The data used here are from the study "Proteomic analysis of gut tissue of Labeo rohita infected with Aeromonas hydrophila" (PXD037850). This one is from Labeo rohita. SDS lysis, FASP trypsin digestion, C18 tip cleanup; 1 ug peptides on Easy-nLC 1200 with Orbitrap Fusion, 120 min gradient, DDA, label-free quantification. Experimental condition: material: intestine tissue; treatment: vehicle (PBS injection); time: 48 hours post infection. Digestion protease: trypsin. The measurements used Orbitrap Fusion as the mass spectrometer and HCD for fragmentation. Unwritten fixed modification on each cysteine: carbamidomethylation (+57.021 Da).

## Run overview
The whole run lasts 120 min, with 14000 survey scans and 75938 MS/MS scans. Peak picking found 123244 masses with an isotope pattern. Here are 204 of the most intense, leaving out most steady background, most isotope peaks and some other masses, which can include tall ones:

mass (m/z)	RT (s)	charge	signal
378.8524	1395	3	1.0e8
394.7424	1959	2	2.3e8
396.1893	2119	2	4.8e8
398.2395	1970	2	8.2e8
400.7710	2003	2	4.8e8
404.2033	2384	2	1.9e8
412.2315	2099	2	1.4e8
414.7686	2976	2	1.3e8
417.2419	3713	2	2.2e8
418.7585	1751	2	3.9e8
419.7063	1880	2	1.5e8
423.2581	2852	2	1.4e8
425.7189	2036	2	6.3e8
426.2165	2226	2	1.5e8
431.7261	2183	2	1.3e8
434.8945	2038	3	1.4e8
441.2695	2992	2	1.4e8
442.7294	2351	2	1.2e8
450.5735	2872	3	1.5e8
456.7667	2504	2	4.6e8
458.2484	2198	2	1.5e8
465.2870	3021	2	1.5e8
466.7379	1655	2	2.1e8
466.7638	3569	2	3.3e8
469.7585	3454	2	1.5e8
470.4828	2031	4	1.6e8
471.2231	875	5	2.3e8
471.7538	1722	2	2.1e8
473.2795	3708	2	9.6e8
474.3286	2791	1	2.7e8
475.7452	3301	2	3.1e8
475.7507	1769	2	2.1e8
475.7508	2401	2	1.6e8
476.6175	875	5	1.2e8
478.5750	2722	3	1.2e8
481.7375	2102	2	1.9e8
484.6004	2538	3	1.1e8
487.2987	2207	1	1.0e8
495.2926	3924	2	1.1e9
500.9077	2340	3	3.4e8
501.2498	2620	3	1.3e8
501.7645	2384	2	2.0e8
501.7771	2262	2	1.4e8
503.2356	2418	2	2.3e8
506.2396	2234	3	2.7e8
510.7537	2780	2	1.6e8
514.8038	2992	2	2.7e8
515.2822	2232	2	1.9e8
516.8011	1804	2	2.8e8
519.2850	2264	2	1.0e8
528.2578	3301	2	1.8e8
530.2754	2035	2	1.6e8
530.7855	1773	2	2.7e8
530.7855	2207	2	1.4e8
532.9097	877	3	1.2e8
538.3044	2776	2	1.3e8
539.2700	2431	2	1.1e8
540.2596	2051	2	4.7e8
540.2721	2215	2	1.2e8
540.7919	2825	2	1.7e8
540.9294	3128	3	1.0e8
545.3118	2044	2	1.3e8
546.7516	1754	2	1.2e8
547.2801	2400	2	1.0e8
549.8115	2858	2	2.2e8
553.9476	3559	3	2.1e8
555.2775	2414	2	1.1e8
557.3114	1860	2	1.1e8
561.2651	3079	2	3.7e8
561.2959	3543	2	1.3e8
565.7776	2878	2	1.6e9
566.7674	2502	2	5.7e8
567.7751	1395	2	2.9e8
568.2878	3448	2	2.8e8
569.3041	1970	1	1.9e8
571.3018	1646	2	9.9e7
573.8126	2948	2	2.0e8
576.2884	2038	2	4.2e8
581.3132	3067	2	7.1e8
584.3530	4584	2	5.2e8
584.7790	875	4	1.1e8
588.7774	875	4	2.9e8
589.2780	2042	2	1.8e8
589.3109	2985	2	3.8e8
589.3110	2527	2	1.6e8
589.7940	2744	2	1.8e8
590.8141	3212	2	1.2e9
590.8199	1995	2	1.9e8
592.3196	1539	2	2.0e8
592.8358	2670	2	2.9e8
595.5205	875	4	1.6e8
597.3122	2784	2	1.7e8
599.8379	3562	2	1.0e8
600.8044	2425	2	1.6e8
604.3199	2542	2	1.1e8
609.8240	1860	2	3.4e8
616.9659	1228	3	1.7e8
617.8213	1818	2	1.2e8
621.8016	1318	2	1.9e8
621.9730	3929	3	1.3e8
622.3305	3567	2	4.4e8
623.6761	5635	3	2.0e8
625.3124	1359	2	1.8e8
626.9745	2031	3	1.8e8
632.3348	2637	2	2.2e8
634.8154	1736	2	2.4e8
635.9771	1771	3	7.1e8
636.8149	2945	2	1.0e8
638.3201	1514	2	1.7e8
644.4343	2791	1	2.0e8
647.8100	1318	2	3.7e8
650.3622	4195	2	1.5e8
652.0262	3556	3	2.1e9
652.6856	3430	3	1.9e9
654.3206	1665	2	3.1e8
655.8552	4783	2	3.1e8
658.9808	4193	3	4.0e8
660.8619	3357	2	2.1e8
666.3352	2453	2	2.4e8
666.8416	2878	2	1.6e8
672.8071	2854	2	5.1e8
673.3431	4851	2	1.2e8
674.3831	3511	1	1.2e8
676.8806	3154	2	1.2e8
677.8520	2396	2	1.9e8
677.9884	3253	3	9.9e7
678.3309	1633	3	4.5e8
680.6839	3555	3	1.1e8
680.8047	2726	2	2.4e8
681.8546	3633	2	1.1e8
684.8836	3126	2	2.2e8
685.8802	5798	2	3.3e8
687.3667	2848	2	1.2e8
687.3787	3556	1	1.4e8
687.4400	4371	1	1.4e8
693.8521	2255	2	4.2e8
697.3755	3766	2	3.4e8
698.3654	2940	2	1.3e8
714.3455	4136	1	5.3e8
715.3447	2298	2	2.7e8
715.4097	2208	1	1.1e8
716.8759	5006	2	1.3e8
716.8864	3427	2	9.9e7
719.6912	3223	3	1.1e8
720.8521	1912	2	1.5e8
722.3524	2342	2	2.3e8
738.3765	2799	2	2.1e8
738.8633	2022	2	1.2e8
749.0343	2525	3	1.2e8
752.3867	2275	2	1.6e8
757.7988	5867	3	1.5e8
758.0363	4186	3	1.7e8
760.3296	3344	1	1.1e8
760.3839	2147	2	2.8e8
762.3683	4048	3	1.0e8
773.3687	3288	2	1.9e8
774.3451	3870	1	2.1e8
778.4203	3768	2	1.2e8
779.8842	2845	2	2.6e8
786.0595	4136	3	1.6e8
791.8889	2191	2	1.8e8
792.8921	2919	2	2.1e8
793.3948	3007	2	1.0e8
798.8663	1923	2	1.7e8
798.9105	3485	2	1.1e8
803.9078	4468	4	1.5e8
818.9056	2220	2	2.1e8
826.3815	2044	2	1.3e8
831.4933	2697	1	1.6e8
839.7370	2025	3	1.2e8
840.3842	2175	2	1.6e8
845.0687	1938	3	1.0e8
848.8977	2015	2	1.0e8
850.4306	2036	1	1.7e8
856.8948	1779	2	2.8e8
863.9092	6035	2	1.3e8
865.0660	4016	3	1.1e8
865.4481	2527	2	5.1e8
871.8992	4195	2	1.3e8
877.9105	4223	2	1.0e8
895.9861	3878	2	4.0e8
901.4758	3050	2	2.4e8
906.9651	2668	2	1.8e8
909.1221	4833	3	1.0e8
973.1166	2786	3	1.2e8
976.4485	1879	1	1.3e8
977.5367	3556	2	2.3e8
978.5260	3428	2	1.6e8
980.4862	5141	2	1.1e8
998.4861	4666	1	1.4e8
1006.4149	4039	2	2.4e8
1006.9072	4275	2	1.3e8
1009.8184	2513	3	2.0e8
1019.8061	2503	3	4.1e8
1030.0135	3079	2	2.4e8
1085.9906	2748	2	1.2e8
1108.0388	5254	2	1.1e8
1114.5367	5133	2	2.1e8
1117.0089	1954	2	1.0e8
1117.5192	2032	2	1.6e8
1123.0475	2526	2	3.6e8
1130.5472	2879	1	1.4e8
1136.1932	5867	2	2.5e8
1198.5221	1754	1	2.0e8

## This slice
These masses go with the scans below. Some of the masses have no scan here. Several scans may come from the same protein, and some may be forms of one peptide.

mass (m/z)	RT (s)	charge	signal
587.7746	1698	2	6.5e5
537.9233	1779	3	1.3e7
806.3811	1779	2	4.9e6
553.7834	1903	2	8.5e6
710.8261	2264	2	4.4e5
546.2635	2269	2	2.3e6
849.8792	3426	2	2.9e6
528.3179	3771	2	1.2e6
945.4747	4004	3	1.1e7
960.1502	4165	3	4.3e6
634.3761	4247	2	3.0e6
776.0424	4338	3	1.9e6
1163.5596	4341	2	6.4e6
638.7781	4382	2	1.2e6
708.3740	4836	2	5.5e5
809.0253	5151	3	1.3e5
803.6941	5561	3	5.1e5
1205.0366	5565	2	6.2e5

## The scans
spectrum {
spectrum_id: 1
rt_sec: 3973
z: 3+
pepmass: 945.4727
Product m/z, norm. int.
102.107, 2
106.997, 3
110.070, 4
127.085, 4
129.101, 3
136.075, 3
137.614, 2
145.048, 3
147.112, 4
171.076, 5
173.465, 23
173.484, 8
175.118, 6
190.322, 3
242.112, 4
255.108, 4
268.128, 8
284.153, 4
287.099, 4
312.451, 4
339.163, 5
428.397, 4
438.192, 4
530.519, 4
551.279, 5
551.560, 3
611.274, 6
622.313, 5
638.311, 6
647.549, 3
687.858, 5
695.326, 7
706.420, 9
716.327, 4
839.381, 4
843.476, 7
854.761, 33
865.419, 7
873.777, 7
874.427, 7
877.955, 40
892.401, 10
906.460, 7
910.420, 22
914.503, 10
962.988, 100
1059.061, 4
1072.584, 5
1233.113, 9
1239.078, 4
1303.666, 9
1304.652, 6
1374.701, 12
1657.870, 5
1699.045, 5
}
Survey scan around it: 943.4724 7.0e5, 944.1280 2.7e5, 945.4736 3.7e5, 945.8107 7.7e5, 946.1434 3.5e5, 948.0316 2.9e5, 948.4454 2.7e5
Marked peaks:
y1	175.118
y6	706.420
y7	843.476
y10	1072.584
y13	1303.666
y14	1374.701
y14^2+	687.858
y18^2+	877.955
y19^2+	906.460
y20^2+	962.988
y26^2+	1233.113
b8	611.274
b11	910.420
b4-H2O	255.108
b11-H2O	892.401
int P[Oxidation]G	171.076
int SGP	242.112
int GPP[Oxidation]	268.128
int PP[Oxidation]GA	339.163
int P[Oxidation]GPP[Oxidation]G	438.192
int P[Oxidation]GPP[Oxidation]GI	551.279
imm. H	110.070
Top hit: GASGPP[Oxidation]GAEGIP[Oxidation]GPP[Oxidation]GIAGSSSAAHGFLITR
Confidence: unlikely, 35%
Alternatives: other - likely, 65%
Source protein: Collagen alpha-5(IV) chain-like isoform X2 (ROHU_004517, A0A498NLK2), if the peptide is right

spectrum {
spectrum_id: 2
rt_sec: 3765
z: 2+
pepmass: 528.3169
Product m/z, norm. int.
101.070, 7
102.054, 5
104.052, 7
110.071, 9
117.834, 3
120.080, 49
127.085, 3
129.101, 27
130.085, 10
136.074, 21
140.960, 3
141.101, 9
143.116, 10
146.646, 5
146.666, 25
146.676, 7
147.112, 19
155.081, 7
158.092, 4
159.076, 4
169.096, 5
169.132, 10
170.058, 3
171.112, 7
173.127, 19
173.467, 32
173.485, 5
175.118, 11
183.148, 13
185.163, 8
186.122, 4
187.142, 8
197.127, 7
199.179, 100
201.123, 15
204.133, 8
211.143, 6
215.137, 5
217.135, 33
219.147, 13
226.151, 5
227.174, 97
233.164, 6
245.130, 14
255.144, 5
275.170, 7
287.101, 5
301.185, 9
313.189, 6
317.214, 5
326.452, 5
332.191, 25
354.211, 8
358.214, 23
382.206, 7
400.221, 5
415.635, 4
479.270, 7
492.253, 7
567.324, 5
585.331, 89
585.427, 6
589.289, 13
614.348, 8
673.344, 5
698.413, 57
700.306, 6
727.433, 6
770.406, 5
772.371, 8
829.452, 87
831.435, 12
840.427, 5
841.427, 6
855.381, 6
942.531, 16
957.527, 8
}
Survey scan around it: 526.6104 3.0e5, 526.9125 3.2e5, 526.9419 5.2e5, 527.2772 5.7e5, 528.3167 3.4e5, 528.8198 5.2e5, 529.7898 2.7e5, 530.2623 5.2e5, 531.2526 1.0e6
Marked peaks:
y1	147.112
y2	204.133
y3	275.170
y4	332.191
y7	585.331
y8	698.413
y9	829.452
y10	942.531
b2	227.174
b3	358.214
y1-H2O	129.101
y1-NH3	130.085
y2-H2O	186.122
a2	199.179
int GP-CO	127.085
int IG-CO	143.116
int GP	155.081
int PV-CO	169.132
int IG	171.112
int PV	197.127
int LM-CO	217.135
int LM	245.130
int PVGAG	382.206
imm. M	104.052
Top hit: ILMIGPVGAGK
Confidence: confident, 99%
Source protein: Interferon-induced protein 44-like (H4Q32_000404, A0ABQ8LIK3)

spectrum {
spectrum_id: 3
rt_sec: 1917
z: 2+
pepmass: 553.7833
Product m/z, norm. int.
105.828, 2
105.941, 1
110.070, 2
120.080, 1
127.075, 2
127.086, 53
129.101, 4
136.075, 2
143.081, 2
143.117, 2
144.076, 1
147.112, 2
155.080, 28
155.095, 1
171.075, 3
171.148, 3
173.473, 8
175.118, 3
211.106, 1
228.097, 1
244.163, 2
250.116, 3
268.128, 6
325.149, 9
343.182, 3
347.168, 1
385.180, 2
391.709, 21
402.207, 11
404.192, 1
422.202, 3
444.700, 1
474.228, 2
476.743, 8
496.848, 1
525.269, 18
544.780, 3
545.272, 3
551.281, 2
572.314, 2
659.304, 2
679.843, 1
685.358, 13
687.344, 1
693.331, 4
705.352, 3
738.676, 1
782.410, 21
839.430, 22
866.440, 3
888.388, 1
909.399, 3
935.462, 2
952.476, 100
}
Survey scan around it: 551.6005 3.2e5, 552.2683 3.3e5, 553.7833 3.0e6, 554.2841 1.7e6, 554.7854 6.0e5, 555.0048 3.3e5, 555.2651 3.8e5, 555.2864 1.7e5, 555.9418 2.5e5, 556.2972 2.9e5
Marked peaks:
y1	175.118
y4	402.207
y6	572.314
y7	685.358
y7^2+	343.182
y8	782.410
y8^2+	391.709
y9	839.430
y10	952.476
y10^2+	476.743
y11^2+	525.269
b2	155.080
b3	268.128
b4	325.149
b5	422.202
b8	705.352
y4-NH3	385.180
b3-H2O	250.116
b5-H2O	404.192
b8-H2O	687.344
a2	127.086
precursor-H2O^2+	544.780
precursor-NH3^2+	545.272
int P[Oxidation]G-CO	143.081
int P[Oxidation]G	171.075
int PP[Oxidation]	211.106
int P[Oxidation]GG	228.097
int P[Oxidation]GPP[Oxidation]GI	551.281
Top hit: GPP[Oxidation]GPP[Oxidation]GIP[Oxidation]GGR
Confidence: likely, 75%
Alternatives: other - unlikely, 25%
Source protein: Collagen alpha-5(IV) chain-like isoform X2 (ROHU_004517, A0A498NLK2), if the peptide is right

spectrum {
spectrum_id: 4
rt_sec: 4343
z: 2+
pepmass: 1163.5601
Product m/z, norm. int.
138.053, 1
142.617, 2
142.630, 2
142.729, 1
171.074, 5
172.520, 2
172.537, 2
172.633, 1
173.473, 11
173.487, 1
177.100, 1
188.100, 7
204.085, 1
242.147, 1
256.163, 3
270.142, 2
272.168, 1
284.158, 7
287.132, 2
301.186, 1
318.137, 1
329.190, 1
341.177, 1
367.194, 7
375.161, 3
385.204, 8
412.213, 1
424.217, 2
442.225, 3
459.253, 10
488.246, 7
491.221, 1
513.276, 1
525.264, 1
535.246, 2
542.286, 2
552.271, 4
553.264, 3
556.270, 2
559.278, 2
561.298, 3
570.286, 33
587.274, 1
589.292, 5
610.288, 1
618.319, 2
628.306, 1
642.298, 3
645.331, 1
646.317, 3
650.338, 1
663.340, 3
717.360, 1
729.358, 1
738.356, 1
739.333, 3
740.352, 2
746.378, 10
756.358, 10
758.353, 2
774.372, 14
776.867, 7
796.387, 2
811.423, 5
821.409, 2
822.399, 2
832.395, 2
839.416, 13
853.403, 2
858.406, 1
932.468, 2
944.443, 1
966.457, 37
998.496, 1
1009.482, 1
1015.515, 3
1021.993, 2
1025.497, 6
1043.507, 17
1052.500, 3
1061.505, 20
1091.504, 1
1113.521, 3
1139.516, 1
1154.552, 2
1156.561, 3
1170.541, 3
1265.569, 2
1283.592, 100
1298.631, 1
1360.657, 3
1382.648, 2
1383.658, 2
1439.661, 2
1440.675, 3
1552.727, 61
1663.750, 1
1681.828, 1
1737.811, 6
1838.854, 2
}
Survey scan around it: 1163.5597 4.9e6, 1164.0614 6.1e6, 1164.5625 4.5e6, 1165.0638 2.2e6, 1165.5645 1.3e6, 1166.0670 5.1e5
Marked peaks:
y2	272.168
y3	329.190
y5	513.276
y8	796.387
y9	853.403
y10	966.457
y11	1113.521
y12	1170.541
y13	1283.592
y13^2+	642.298
y14	1382.648
y16	1552.727
y16^2+	776.867
y18	1737.811
y19	1838.854
y22^2+	1061.505
b4	375.161
b5	488.246
b6	589.292
b7	646.317
b8	774.372
b10	944.443
b11	1043.507
b12	1156.561
b14	1360.657
y6-NH3	553.264
y13-H2O	1265.569
y17-NH3	1663.750
y22-H2O^2+	1052.500
b7-H2O	628.306
b8-H2O	756.358
b11-H2O	1025.497
b12-NH3	1139.516
a2	177.100
a6	561.298
a7	618.319
a8	746.378
a11	1015.515
precursor-H2O^2+	1154.552
int P[Oxidation]G	171.074
int P[Oxidation]GV	270.142
int P[Oxidation]GL	284.158
int TGQ	287.132
int P[Oxidation]GLT	385.204
int P[Oxidation]GLTG	442.225
int P[Oxidation]GLTGQ	570.286
int P[Oxidation]GVP[Oxidation]GF	587.274
y14 isotope	1383.658
Top hit: GFP[Oxidation]GLTGQP[Oxidation]GVP[Oxidation]GFP[Oxidation]GPEGPSGPR
Confidence: likely, 75%
Alternatives: other - unlikely, 25%
Source protein: Collagen alpha-5(IV) chain-like isoform X2 (ROHU_004517, A0A498NLK2), if the peptide is right

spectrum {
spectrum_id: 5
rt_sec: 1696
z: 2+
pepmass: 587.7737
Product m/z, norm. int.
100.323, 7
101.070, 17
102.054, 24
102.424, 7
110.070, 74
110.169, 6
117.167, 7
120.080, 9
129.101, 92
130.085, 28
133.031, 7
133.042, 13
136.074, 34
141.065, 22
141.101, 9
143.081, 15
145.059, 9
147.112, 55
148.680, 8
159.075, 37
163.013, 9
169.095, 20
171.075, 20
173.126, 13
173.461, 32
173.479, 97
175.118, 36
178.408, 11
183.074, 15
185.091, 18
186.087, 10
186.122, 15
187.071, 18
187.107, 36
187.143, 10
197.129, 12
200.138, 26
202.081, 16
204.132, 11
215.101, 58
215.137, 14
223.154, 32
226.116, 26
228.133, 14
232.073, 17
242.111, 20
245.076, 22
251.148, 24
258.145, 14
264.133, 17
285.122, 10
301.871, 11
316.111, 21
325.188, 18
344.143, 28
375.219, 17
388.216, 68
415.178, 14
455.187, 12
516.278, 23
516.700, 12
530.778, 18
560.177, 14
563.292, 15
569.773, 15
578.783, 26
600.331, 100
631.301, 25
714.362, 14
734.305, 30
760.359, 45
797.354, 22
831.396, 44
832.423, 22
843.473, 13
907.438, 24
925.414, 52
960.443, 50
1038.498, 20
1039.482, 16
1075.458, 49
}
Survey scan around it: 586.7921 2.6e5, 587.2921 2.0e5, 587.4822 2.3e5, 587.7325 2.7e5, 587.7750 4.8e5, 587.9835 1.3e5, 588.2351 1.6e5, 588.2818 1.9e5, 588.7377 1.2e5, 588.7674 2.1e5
Marked peaks:
y1	147.112
y3	375.219
y5	600.331
y6	760.359
y7	831.396
y8	960.443
y9	1075.458
b2	215.101
b3	344.143
b4	415.178
y1-H2O	129.101
y1-NH3	130.085
y2-H2O	258.145
a2	187.107
int DEA	316.111
imm. Q	101.070
imm. E	102.054
imm. C(cam)	133.042
Top hit: VDEACPQVEK
Confidence: confident, 99%
Source protein: a variant or close relative of Interferon-induced protein 44-like (H4Q32_000404, A0ABQ8LIK3)

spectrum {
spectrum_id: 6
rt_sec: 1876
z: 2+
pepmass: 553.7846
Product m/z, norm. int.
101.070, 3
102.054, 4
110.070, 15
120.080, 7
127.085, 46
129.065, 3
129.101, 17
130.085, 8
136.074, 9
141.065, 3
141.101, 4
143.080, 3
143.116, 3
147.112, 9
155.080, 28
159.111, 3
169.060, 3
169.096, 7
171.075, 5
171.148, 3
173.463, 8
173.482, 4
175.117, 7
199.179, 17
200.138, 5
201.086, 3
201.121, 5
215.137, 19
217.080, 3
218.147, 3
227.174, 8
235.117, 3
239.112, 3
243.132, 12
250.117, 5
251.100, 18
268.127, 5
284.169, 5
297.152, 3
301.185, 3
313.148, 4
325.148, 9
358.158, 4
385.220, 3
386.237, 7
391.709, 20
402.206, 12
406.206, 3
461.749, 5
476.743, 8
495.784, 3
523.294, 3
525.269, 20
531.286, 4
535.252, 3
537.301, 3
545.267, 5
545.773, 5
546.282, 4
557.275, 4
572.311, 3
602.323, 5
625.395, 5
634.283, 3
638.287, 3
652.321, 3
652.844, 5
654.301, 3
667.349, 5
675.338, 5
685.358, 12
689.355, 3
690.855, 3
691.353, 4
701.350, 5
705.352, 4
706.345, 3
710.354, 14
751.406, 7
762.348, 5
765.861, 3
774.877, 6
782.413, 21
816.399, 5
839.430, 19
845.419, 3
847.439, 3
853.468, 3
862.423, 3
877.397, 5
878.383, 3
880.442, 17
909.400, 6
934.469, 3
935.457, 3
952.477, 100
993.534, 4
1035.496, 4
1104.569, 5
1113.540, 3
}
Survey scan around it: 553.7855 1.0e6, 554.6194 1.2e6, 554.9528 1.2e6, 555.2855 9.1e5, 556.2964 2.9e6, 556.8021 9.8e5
Marked peaks:
y1	175.117
y4	402.206
y6	572.311
y7	685.358
y8	782.413
y8^2+	391.709
y9	839.430
y10	952.477
y10^2+	476.743
y11^2+	525.269
b2	155.080
b3	268.127
b4	325.148
b6	535.252
b8	705.352
y10-NH3	935.457
b3-H2O	250.117
a2	127.085
a4	297.152
precursor-NH3^2+	545.267
int P[Oxidation]G-CO	143.080
int P[Oxidation]G	171.075
precursor-NH3^2+ isotope	545.773
Top hit: GPP[Oxidation]GPP[Oxidation]GIP[Oxidation]GGR
Confidence: likely, 75%
Alternatives: other - unlikely, 25%
Source protein: Collagen alpha-5(IV) chain-like isoform X2 (ROHU_004517, A0A498NLK2), if the peptide is right

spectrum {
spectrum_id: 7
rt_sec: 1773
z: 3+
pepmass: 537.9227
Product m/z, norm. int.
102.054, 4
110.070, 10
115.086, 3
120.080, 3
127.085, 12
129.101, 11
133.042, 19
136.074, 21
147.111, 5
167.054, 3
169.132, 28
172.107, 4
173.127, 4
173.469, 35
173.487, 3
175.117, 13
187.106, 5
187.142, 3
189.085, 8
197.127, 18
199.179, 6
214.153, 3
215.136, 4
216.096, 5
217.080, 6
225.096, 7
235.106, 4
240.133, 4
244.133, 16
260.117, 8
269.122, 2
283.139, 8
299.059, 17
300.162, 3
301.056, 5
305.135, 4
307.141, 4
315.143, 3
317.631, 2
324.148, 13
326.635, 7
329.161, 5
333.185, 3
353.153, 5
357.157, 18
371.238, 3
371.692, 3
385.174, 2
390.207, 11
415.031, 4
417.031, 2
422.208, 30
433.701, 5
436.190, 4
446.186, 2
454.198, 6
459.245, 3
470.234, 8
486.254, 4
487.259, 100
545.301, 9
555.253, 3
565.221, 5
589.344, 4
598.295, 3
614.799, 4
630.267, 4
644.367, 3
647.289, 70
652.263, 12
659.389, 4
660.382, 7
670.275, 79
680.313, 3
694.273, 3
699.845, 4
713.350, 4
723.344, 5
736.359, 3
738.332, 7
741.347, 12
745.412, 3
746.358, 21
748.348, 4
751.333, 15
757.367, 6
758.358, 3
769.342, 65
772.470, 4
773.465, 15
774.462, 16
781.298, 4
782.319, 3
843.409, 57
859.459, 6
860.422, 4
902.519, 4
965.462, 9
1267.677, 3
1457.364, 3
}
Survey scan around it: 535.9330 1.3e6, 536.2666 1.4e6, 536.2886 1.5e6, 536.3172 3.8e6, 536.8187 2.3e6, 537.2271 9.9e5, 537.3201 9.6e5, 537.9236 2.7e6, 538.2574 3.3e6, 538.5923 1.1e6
Marked peaks:
y1	175.117
y3	333.185
y4	390.207
y5	487.259
y5^2+	244.133
y6	647.289
y6^2+	324.148
y7	746.358
y8	843.409
y8^2+	422.208
b2	225.096
b3	353.153
b4	454.198
b5	555.253
b6	670.275
b7	769.342
b7^2+	385.174
b8^2+	433.701
b9	965.462
y5-NH3	470.234
y6-NH3	630.267
y6-H2O^2+	315.143
b4-H2O	436.190
b5-H2O^2+	269.122
b6-H2O	652.263
b6-H2O^2+	326.635
b7-H2O	751.333
a7	741.347
int VP-CO	169.132
int TD-CO	189.085
int VP	197.127
int SQ	216.096
int TD	217.080
int PVC	357.157
int QTTD	446.186
imm. H	110.070
imm. C(cam)	133.042
Top hit: HSQTTDVPVCPGGTR
Confidence: confident, 99%
Source protein: Collagen alpha-5(IV) chain-like isoform X2 (ROHU_004517, A0A498NLK2)

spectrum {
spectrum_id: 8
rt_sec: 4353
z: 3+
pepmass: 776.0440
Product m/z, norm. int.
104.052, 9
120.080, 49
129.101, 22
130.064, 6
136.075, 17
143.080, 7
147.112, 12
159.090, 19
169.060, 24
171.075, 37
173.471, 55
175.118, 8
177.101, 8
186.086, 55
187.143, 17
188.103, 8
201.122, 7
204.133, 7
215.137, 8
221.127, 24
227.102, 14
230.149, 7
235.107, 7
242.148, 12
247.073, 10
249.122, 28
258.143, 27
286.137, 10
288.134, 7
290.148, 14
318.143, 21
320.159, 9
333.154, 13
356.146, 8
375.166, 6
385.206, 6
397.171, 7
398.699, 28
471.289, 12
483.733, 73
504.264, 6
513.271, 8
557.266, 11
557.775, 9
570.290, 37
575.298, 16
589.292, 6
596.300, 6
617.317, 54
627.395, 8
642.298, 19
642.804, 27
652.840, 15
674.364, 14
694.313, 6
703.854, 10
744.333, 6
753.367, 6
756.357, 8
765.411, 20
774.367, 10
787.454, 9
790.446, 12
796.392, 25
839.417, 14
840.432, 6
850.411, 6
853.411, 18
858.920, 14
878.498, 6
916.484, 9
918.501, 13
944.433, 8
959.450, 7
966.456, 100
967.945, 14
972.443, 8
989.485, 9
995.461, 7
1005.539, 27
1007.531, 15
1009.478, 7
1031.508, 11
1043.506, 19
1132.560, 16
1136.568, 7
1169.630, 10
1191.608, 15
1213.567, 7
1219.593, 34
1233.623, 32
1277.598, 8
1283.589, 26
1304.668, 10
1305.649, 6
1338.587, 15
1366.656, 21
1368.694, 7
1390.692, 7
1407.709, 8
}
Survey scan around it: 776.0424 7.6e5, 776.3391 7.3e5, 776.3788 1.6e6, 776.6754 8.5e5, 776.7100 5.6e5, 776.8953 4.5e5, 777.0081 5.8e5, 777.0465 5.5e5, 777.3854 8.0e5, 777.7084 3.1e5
Marked peaks:
y1	175.118
y5	513.271
y6	570.290
y8	796.392
y8^2+	398.699
y9	853.411
y10	966.456
y10^2+	483.733
y11^2+	557.266
y13	1283.589
y13^2+	642.298
b3	318.143
b4	375.166
b6	589.292
b8	774.367
b10	944.433
b11	1043.506
b13	1213.567
y20-NH3^2+	967.945
b8-H2O	756.357
a2	177.101
a3	290.148
int P[Oxidation]GLT	385.206
int P[Oxidation]GPE	397.171
imm. F	120.080
y13^2+ isotope	642.804
Top hit: GFP[Oxidation]GLTGQP[Oxidation]GVP[Oxidation]GFP[Oxidation]GPEGPSGPR
Confidence: likely, 70%
Alternatives: other - unlikely, 30%
Source protein: Collagen alpha-5(IV) chain-like isoform X2 (ROHU_004517, A0A498NLK2), if the peptide is right

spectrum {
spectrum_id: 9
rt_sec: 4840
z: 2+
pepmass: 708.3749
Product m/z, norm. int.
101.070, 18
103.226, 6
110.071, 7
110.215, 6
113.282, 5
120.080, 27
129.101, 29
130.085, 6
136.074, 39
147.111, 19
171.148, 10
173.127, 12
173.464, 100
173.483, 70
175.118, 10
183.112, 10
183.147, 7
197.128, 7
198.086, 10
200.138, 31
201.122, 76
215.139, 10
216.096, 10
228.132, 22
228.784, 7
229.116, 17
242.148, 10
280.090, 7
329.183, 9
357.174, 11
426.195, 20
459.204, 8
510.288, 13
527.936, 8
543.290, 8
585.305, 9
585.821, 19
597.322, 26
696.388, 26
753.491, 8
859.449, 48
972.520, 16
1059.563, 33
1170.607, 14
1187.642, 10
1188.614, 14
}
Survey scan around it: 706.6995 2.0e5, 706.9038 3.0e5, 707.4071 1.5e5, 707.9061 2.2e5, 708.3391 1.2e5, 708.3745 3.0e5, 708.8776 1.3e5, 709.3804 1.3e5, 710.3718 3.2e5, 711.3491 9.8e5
Marked peaks:
y1	147.111
y4	510.288
y5	597.322
y6	696.388
y7	859.449
y9	1059.563
b2	229.116
b3	357.174
y1-H2O	129.101
y1-NH3	130.085
y10-H2O^2+	585.305
b4-H2O	426.195
a2	201.122
a3	329.183
int QS-H2O	198.086
int QS	216.096
int LQ	242.148
imm. Q	101.070
imm. Y	136.074
Top hit: DLQSLYVSSYIK
Confidence: confident, 99%
Source protein: Interferon-induced protein 44-like (H4Q32_000404, A0ABQ8LIK3) (or a close relative)

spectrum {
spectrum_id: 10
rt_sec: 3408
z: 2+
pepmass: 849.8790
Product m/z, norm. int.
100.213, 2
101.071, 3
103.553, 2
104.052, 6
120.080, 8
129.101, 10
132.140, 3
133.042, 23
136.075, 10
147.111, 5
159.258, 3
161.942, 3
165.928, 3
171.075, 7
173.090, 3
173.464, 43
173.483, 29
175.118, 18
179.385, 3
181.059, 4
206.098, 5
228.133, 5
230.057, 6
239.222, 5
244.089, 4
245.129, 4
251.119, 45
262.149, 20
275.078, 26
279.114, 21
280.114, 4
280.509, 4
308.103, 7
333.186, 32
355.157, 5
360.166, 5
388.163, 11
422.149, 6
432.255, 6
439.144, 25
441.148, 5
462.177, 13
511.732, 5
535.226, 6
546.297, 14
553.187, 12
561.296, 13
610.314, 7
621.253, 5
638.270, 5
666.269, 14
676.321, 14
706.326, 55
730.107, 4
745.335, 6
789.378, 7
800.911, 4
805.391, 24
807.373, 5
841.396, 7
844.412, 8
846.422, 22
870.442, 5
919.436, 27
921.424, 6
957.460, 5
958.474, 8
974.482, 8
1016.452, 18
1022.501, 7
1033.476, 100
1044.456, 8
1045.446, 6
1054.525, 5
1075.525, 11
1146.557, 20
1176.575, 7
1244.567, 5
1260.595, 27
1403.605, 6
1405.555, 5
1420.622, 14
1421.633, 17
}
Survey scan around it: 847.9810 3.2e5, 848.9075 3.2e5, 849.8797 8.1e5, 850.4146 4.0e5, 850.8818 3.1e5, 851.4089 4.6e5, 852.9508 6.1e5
Marked peaks:
y1	175.118
y2	262.149
y3	333.186
y4	432.255
y5	546.297
y6	706.326
y7	805.391
y8	919.436
y9	1033.476
y10	1146.557
y11	1260.595
y12	1420.622
b2	279.114
b3	439.144
b4	553.187
b5	666.269
y9-NH3	1016.452
y12-NH3	1403.605
a2	251.119
a5	638.270
int NI	228.133
int CN	275.078
int FC	308.103
int CNI	388.163
int FCN	422.149
int FCNI	535.226
imm. M	104.052
imm. F	120.080
imm. C(cam)	133.042
y12 isotope	1421.633
Top hit: MFCNINNVCNVASR
Confidence: confident, 99%
Source protein: Collagen alpha-5(IV) chain-like isoform X2 (ROHU_004517, A0A498NLK2)

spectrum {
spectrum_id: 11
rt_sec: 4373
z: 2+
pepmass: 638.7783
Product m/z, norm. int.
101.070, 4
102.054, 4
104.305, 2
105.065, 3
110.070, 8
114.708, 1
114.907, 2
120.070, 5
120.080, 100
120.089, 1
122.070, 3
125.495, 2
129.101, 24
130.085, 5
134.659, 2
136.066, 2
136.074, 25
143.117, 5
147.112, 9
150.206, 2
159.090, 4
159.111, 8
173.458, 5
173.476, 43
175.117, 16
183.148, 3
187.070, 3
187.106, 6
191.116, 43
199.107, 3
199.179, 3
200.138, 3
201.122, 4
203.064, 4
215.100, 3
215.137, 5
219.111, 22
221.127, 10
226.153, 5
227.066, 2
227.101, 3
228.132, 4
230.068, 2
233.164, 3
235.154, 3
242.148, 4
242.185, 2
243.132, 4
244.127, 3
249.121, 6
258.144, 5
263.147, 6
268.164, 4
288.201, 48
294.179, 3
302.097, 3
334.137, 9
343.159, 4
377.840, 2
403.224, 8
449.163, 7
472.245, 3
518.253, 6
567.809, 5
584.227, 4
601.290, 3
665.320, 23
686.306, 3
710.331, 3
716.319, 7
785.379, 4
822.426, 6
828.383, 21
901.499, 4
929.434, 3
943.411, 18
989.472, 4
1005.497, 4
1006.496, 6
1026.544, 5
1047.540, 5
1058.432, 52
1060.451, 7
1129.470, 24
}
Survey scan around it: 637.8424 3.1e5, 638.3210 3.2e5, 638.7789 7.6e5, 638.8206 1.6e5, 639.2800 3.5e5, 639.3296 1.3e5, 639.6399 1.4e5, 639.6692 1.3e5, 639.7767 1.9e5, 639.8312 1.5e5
Marked peaks:
y1	175.117
y2	288.201
y3	403.224
y4	518.253
y5	665.320
y6	828.383
y7	943.411
y8	1058.432
y9	1129.470
b2	219.111
b3	334.137
b4	449.163
a2	191.116
int AD	187.070
int ADD	302.097
imm. F	120.080
imm. Y	136.074
Top hit: FADDYFDDIR
Confidence: confident, 99%
Source protein: Interferon-induced protein 44-like (H4Q32_000404, A0ABQ8LIK3)

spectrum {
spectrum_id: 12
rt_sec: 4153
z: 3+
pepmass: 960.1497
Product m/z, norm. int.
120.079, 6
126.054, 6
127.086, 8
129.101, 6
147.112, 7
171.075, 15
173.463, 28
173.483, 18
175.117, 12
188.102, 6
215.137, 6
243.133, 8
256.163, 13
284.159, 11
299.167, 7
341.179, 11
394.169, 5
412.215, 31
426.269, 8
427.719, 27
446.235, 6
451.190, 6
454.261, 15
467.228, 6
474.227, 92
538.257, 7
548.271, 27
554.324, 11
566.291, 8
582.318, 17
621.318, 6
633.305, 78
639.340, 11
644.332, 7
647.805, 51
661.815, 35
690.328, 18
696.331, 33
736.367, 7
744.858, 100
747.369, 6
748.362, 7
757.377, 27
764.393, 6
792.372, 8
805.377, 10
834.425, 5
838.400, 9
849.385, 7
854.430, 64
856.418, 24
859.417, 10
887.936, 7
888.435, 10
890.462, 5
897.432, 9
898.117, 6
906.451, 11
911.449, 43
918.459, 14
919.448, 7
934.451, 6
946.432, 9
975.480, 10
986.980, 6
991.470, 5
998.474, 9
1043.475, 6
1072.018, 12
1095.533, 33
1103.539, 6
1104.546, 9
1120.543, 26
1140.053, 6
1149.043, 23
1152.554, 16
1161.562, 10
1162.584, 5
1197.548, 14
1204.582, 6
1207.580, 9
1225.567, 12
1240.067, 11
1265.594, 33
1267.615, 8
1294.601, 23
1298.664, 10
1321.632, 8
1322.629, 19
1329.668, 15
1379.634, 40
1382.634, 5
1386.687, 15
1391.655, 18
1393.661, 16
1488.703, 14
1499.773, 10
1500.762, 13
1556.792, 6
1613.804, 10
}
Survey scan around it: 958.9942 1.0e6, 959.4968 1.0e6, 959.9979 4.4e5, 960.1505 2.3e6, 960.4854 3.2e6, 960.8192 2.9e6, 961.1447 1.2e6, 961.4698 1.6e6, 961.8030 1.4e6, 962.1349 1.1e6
Marked peaks:
y1	175.117
y4	474.227
y6	644.332
y7	757.377
y8	854.430
y8^2+	427.719
y9	911.449
y10	998.474
y11	1095.533
y11^2+	548.271
y12	1152.554
y13	1265.594
y13^2+	633.305
y14	1322.629
y14^2+	661.815
y15	1379.634
y15^2+	690.328
y19^2+	859.417
y20^2+	887.936
y22^2+	986.980
y24^2+	1072.018
y25^2+	1120.543
y26^2+	1149.043
b3	284.159
b4	341.179
b5	454.261
b6	582.318
b7	639.340
b10	906.451
b12	1104.546
b15	1329.668
b16	1386.687
b17	1499.773
b18	1556.792
b19	1613.804
y26-H2O^2+	1140.053
a3	256.163
a5	426.269
a6	554.324
int P[Oxidation]G	171.075
int GIQ	299.167
int P[Oxidation]GIQ	412.215
int P[Oxidation]GIQGP	566.291
y20^2+ isotope	888.435
Top hit: GLP[Oxidation]GIQGPP[Oxidation]GPTGPAGIGGP[Oxidation]GPSGPP[Oxidation]GLP[Oxidation]GER
Confidence: likely, 70%
Alternatives: other - unlikely, 30%
Source protein: Collagen alpha-5(IV) chain-like isoform X2 (ROHU_004517, A0A498NLK2), if the peptide is right

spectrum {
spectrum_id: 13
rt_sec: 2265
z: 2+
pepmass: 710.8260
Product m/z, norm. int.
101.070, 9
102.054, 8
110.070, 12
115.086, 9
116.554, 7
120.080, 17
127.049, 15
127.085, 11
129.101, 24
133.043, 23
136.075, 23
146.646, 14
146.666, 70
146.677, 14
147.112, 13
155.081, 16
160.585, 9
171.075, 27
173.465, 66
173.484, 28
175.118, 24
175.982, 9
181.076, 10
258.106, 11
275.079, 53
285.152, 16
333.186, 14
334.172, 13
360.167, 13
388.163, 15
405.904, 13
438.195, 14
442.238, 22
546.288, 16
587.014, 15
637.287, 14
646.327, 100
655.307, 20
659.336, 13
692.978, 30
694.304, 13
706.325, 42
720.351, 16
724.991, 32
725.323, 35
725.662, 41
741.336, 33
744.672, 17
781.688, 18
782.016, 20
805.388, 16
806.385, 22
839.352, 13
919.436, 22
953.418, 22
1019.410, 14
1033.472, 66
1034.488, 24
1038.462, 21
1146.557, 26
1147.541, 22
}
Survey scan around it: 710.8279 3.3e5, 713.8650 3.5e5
Against scan 10, the neutral mass is about 278.11 Da lighter. Recurring here: scan 10's y1, y3, y5, y6, y7, y8, y9 and y10. Shifted by that mass: that scan's b4 to 275.079 (b2 here), b5 to 388.163 (b3 here).
Marked peaks:
y1	175.118
y3	333.186
y5	546.288
y6	706.325
y7	805.388
y8	919.436
y9	1033.472
y10	1146.557
b2	275.079
b3	388.163
a1	133.043
a3	360.167
int NVA	285.152
Top hit: CNINNVCNVASR
Confidence: confident, 99%
Source protein: Collagen alpha-5(IV) chain-like isoform X2 (ROHU_004517, A0A498NLK2)

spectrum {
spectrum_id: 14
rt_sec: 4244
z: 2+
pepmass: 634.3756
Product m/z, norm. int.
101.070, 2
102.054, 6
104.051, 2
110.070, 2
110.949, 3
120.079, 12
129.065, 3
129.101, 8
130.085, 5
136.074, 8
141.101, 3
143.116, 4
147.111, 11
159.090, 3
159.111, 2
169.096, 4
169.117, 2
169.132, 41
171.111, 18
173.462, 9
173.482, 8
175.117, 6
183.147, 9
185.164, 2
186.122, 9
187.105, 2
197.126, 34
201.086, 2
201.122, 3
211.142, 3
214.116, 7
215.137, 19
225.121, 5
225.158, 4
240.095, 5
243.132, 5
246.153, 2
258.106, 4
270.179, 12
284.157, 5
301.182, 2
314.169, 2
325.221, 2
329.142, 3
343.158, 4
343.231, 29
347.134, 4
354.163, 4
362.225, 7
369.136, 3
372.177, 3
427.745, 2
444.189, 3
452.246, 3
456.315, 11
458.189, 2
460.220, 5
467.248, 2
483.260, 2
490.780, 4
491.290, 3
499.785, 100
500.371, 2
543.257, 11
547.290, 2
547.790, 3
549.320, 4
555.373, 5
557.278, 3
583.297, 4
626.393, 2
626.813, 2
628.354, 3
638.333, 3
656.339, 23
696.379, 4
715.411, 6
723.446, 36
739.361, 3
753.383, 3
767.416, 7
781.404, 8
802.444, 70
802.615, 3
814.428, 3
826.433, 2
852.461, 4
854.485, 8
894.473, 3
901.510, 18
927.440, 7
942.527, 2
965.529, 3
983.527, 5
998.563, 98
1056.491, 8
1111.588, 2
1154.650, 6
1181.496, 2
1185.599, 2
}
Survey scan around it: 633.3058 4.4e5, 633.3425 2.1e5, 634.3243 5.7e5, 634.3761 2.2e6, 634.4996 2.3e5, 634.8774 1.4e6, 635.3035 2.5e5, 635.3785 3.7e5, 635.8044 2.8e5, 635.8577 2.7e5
Marked peaks:
y1	147.111
y3	343.231
y4	456.315
y6	715.411
y7	802.444
y8	901.510
y9	998.563
y9^2+	499.785
y10^2+	549.320
y11	1154.650
b2	171.111
b3	270.179
y1-H2O	129.101
y1-NH3	130.085
y3-H2O	325.221
y9-H2O^2+	490.780
a2	143.116
int VS-CO	159.111
int VS-H2O	169.096
int VP-CO	169.132
int LP-CO	183.147
int VS	187.105
int VP	197.126
int LP	211.142
int PVS	284.157
int VSC	347.134
int PVSC	444.189
int SCVL	460.220
int PVSCV	543.257
int PVSCVL	656.339
Top hit: LGVPVSCVLPVK
Confidence: confident, 99%
Source protein: Interferon-induced protein 44-like (H4Q32_000404, A0ABQ8LIK3)

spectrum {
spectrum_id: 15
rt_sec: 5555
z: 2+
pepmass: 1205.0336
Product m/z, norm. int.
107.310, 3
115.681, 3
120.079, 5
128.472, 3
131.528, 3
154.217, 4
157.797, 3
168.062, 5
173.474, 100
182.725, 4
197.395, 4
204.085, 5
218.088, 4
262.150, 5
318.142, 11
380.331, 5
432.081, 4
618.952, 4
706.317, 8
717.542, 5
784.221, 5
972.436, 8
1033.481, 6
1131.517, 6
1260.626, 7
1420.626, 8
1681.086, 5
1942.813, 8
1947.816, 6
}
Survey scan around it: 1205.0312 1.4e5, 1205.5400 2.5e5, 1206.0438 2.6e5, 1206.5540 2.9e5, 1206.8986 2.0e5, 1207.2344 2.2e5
Compared with scan 10, the neutral mass is about 710.31 Da heavier. Shared peaks include that scan's y2, y6, y9 and y12.
Marked peaks:
y2	262.150
y6	706.317
y9	1033.481
y11	1260.626
y12	1420.626
y19^2+	1131.517
b3-H2O	318.142
imm. F	120.079
Top hit: FSTMPFMFCNINNVCNVASR
Confidence: probable, 90%
Source protein: Collagen alpha-5(IV) chain-like isoform X2 (ROHU_004517, A0A498NLK2)

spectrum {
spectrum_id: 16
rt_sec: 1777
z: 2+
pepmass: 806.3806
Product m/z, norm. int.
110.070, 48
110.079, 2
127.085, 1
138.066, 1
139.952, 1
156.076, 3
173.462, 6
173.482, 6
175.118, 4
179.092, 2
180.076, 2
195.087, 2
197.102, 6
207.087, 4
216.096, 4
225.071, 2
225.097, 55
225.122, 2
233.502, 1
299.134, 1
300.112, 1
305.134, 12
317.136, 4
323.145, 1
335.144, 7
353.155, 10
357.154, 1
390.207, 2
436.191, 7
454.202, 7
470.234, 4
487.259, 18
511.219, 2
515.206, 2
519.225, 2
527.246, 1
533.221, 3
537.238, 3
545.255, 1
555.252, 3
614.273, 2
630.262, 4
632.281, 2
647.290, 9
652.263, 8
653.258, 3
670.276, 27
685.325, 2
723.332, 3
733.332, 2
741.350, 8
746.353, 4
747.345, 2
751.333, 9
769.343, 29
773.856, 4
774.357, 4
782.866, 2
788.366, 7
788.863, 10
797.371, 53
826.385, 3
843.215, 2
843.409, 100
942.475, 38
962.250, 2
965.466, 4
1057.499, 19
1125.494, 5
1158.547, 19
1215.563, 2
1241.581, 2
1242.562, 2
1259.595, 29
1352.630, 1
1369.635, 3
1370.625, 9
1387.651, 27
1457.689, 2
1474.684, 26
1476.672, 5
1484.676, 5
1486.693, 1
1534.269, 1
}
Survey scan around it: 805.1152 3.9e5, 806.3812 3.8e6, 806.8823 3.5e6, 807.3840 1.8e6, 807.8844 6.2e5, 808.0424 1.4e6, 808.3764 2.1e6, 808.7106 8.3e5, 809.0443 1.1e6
Same neutral mass as scan 7, in a different charge state and at about the same time. Shared peaks include that scan's b7, b9, y1, y4, y5, y6, y7 and y8.
Marked peaks:
y1	175.118
y4	390.207
y5	487.259
y6	647.290
y7	746.353
y8	843.409
y9	942.475
y10	1057.499
y11	1158.547
y12	1259.595
y13	1387.651
y14	1474.684
b2	225.097
b3	353.155
b4	454.202
b5	555.252
b6	670.276
b7	769.343
b9	965.466
b10	1125.494
y5-NH3	470.234
y6-NH3	630.262
y8-NH3	826.385
y12-H2O	1241.581
y12-NH3	1242.562
y13-H2O	1369.635
y13-NH3	1370.625
y13-H2O^2+	685.325
b2-H2O	207.087
b3-H2O	335.144
b4-H2O	436.191
b5-H2O	537.238
b6-H2O	652.263
b7-H2O	751.333
a2	197.102
a7	741.350
precursor-H2O^2+	797.371
int SQ	216.096
imm. H	110.070
Top hit: HSQTTDVPVCPGGTR
Confidence: confident, 99%
Source protein: Collagen alpha-5(IV) chain-like isoform X2 (ROHU_004517, A0A498NLK2)

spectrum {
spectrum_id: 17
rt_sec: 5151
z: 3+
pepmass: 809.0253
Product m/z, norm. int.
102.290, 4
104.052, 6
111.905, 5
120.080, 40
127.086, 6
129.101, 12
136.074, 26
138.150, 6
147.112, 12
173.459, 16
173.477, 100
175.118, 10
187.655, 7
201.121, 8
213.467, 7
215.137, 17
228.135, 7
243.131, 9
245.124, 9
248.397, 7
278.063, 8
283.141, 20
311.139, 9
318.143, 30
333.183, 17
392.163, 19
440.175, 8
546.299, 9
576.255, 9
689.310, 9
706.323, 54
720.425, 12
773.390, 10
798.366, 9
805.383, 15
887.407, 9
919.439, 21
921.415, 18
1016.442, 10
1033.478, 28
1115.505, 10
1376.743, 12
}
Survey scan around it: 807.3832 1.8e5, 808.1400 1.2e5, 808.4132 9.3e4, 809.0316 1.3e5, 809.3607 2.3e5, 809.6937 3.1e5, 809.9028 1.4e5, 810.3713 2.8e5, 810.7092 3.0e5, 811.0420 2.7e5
Compared with scan 10, the neutral mass is about 726.31 Da heavier. Recurring here: that scan's y1, y3, y5, y6, y7, y8 and y9.
Marked peaks:
y1	175.118
y3	333.183
y5	546.299
y6	706.323
y7	805.383
y8	919.439
y9	1033.478
y2-NH3	245.124
y6-NH3	689.310
y9-NH3	1016.442
b3-H2O	318.143
int PFM[Oxidation]	392.163
imm. M	104.052
imm. F	120.080
Top hit: FSTMPFM[Oxidation]FCNINNVCNVASR
Confidence: possible, 55%
Alternatives: FSTM[Oxidation]PFMFCNINNVCNVASR - unlikely, 35%
Too few site-determining ions to place the modification firmly.
Source protein: Collagen alpha-5(IV) chain-like isoform X2 (ROHU_004517, A0A498NLK2)

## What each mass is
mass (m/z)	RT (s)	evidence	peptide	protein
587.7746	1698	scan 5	VDEACPQVEK	a variant or close relative of Interferon-induced protein 44-like (A0ABQ8LIK3)
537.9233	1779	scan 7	HSQTTDVPVCPGGTR	Collagen alpha-5(IV) chain-like isoform X2 (A0A498NLK2)
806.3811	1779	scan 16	HSQTTDVPVCPGGTR	Collagen alpha-5(IV) chain-like isoform X2 (A0A498NLK2)
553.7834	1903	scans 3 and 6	GPP[Oxidation]GPP[Oxidation]GIP[Oxidation]GGR (uncertain)	Collagen alpha-5(IV) chain-like isoform X2 (A0A498NLK2), if the peptide is right
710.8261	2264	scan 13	CNINNVCNVASR	Collagen alpha-5(IV) chain-like isoform X2 (A0A498NLK2)
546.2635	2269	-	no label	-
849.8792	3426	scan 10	MFCNINNVCNVASR	Collagen alpha-5(IV) chain-like isoform X2 (A0A498NLK2)
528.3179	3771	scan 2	ILMIGPVGAGK	Interferon-induced protein 44-like (A0ABQ8LIK3)
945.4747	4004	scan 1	GASGPP[Oxidation]GAEGIP[Oxidation]GPP[Oxidation]GIAGSSSAAHGFLITR (only a guess)	Collagen alpha-5(IV) chain-like isoform X2 (A0A498NLK2), if the peptide is right
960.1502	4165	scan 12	GLP[Oxidation]GIQGPP[Oxidation]GPTGPAGIGGP[Oxidation]GPSGPP[Oxidation]GLP[Oxidation]GER (uncertain)	Collagen alpha-5(IV) chain-like isoform X2 (A0A498NLK2), if the peptide is right
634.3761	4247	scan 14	LGVPVSCVLPVK	Interferon-induced protein 44-like (A0ABQ8LIK3)
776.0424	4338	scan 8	GFP[Oxidation]GLTGQP[Oxidation]GVP[Oxidation]GFP[Oxidation]GPEGPSGPR (uncertain)	Collagen alpha-5(IV) chain-like isoform X2 (A0A498NLK2), if the peptide is right
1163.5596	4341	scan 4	GFP[Oxidation]GLTGQP[Oxidation]GVP[Oxidation]GFP[Oxidation]GPEGPSGPR (uncertain)	Collagen alpha-5(IV) chain-like isoform X2 (A0A498NLK2), if the peptide is right
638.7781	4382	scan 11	FADDYFDDIR	Interferon-induced protein 44-like (A0ABQ8LIK3)
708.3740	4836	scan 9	DLQSLYVSSYIK	Interferon-induced protein 44-like (A0ABQ8LIK3) (or a close relative)
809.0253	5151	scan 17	FSTMPFM[Oxidation]FCNINNVCNVASR (site uncertain)	Collagen alpha-5(IV) chain-like isoform X2 (A0A498NLK2)
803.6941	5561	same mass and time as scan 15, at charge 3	FSTMPFMFCNINNVCNVASR	Collagen alpha-5(IV) chain-like isoform X2 (A0A498NLK2)
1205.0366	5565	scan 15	FSTMPFMFCNINNVCNVASR	Collagen alpha-5(IV) chain-like isoform X2 (A0A498NLK2)

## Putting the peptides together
- Scans 2, 5, 9, 11 and 14: 5 peptides of Interferon-induced protein 44-like (H4Q32_000404, A0ABQ8LIK3) or of its close relatives.
- Scans 7, 10, 13, 15, 16 and 17: 4 peptides of Collagen alpha-5(IV) chain-like isoform X2 (ROHU_004517, A0A498NLK2). These scans cover residues 1410-1424 and 1456-1475 of its 1628 residues. Scans 1, 3, 4, 6, 8 and 12 may belong here too.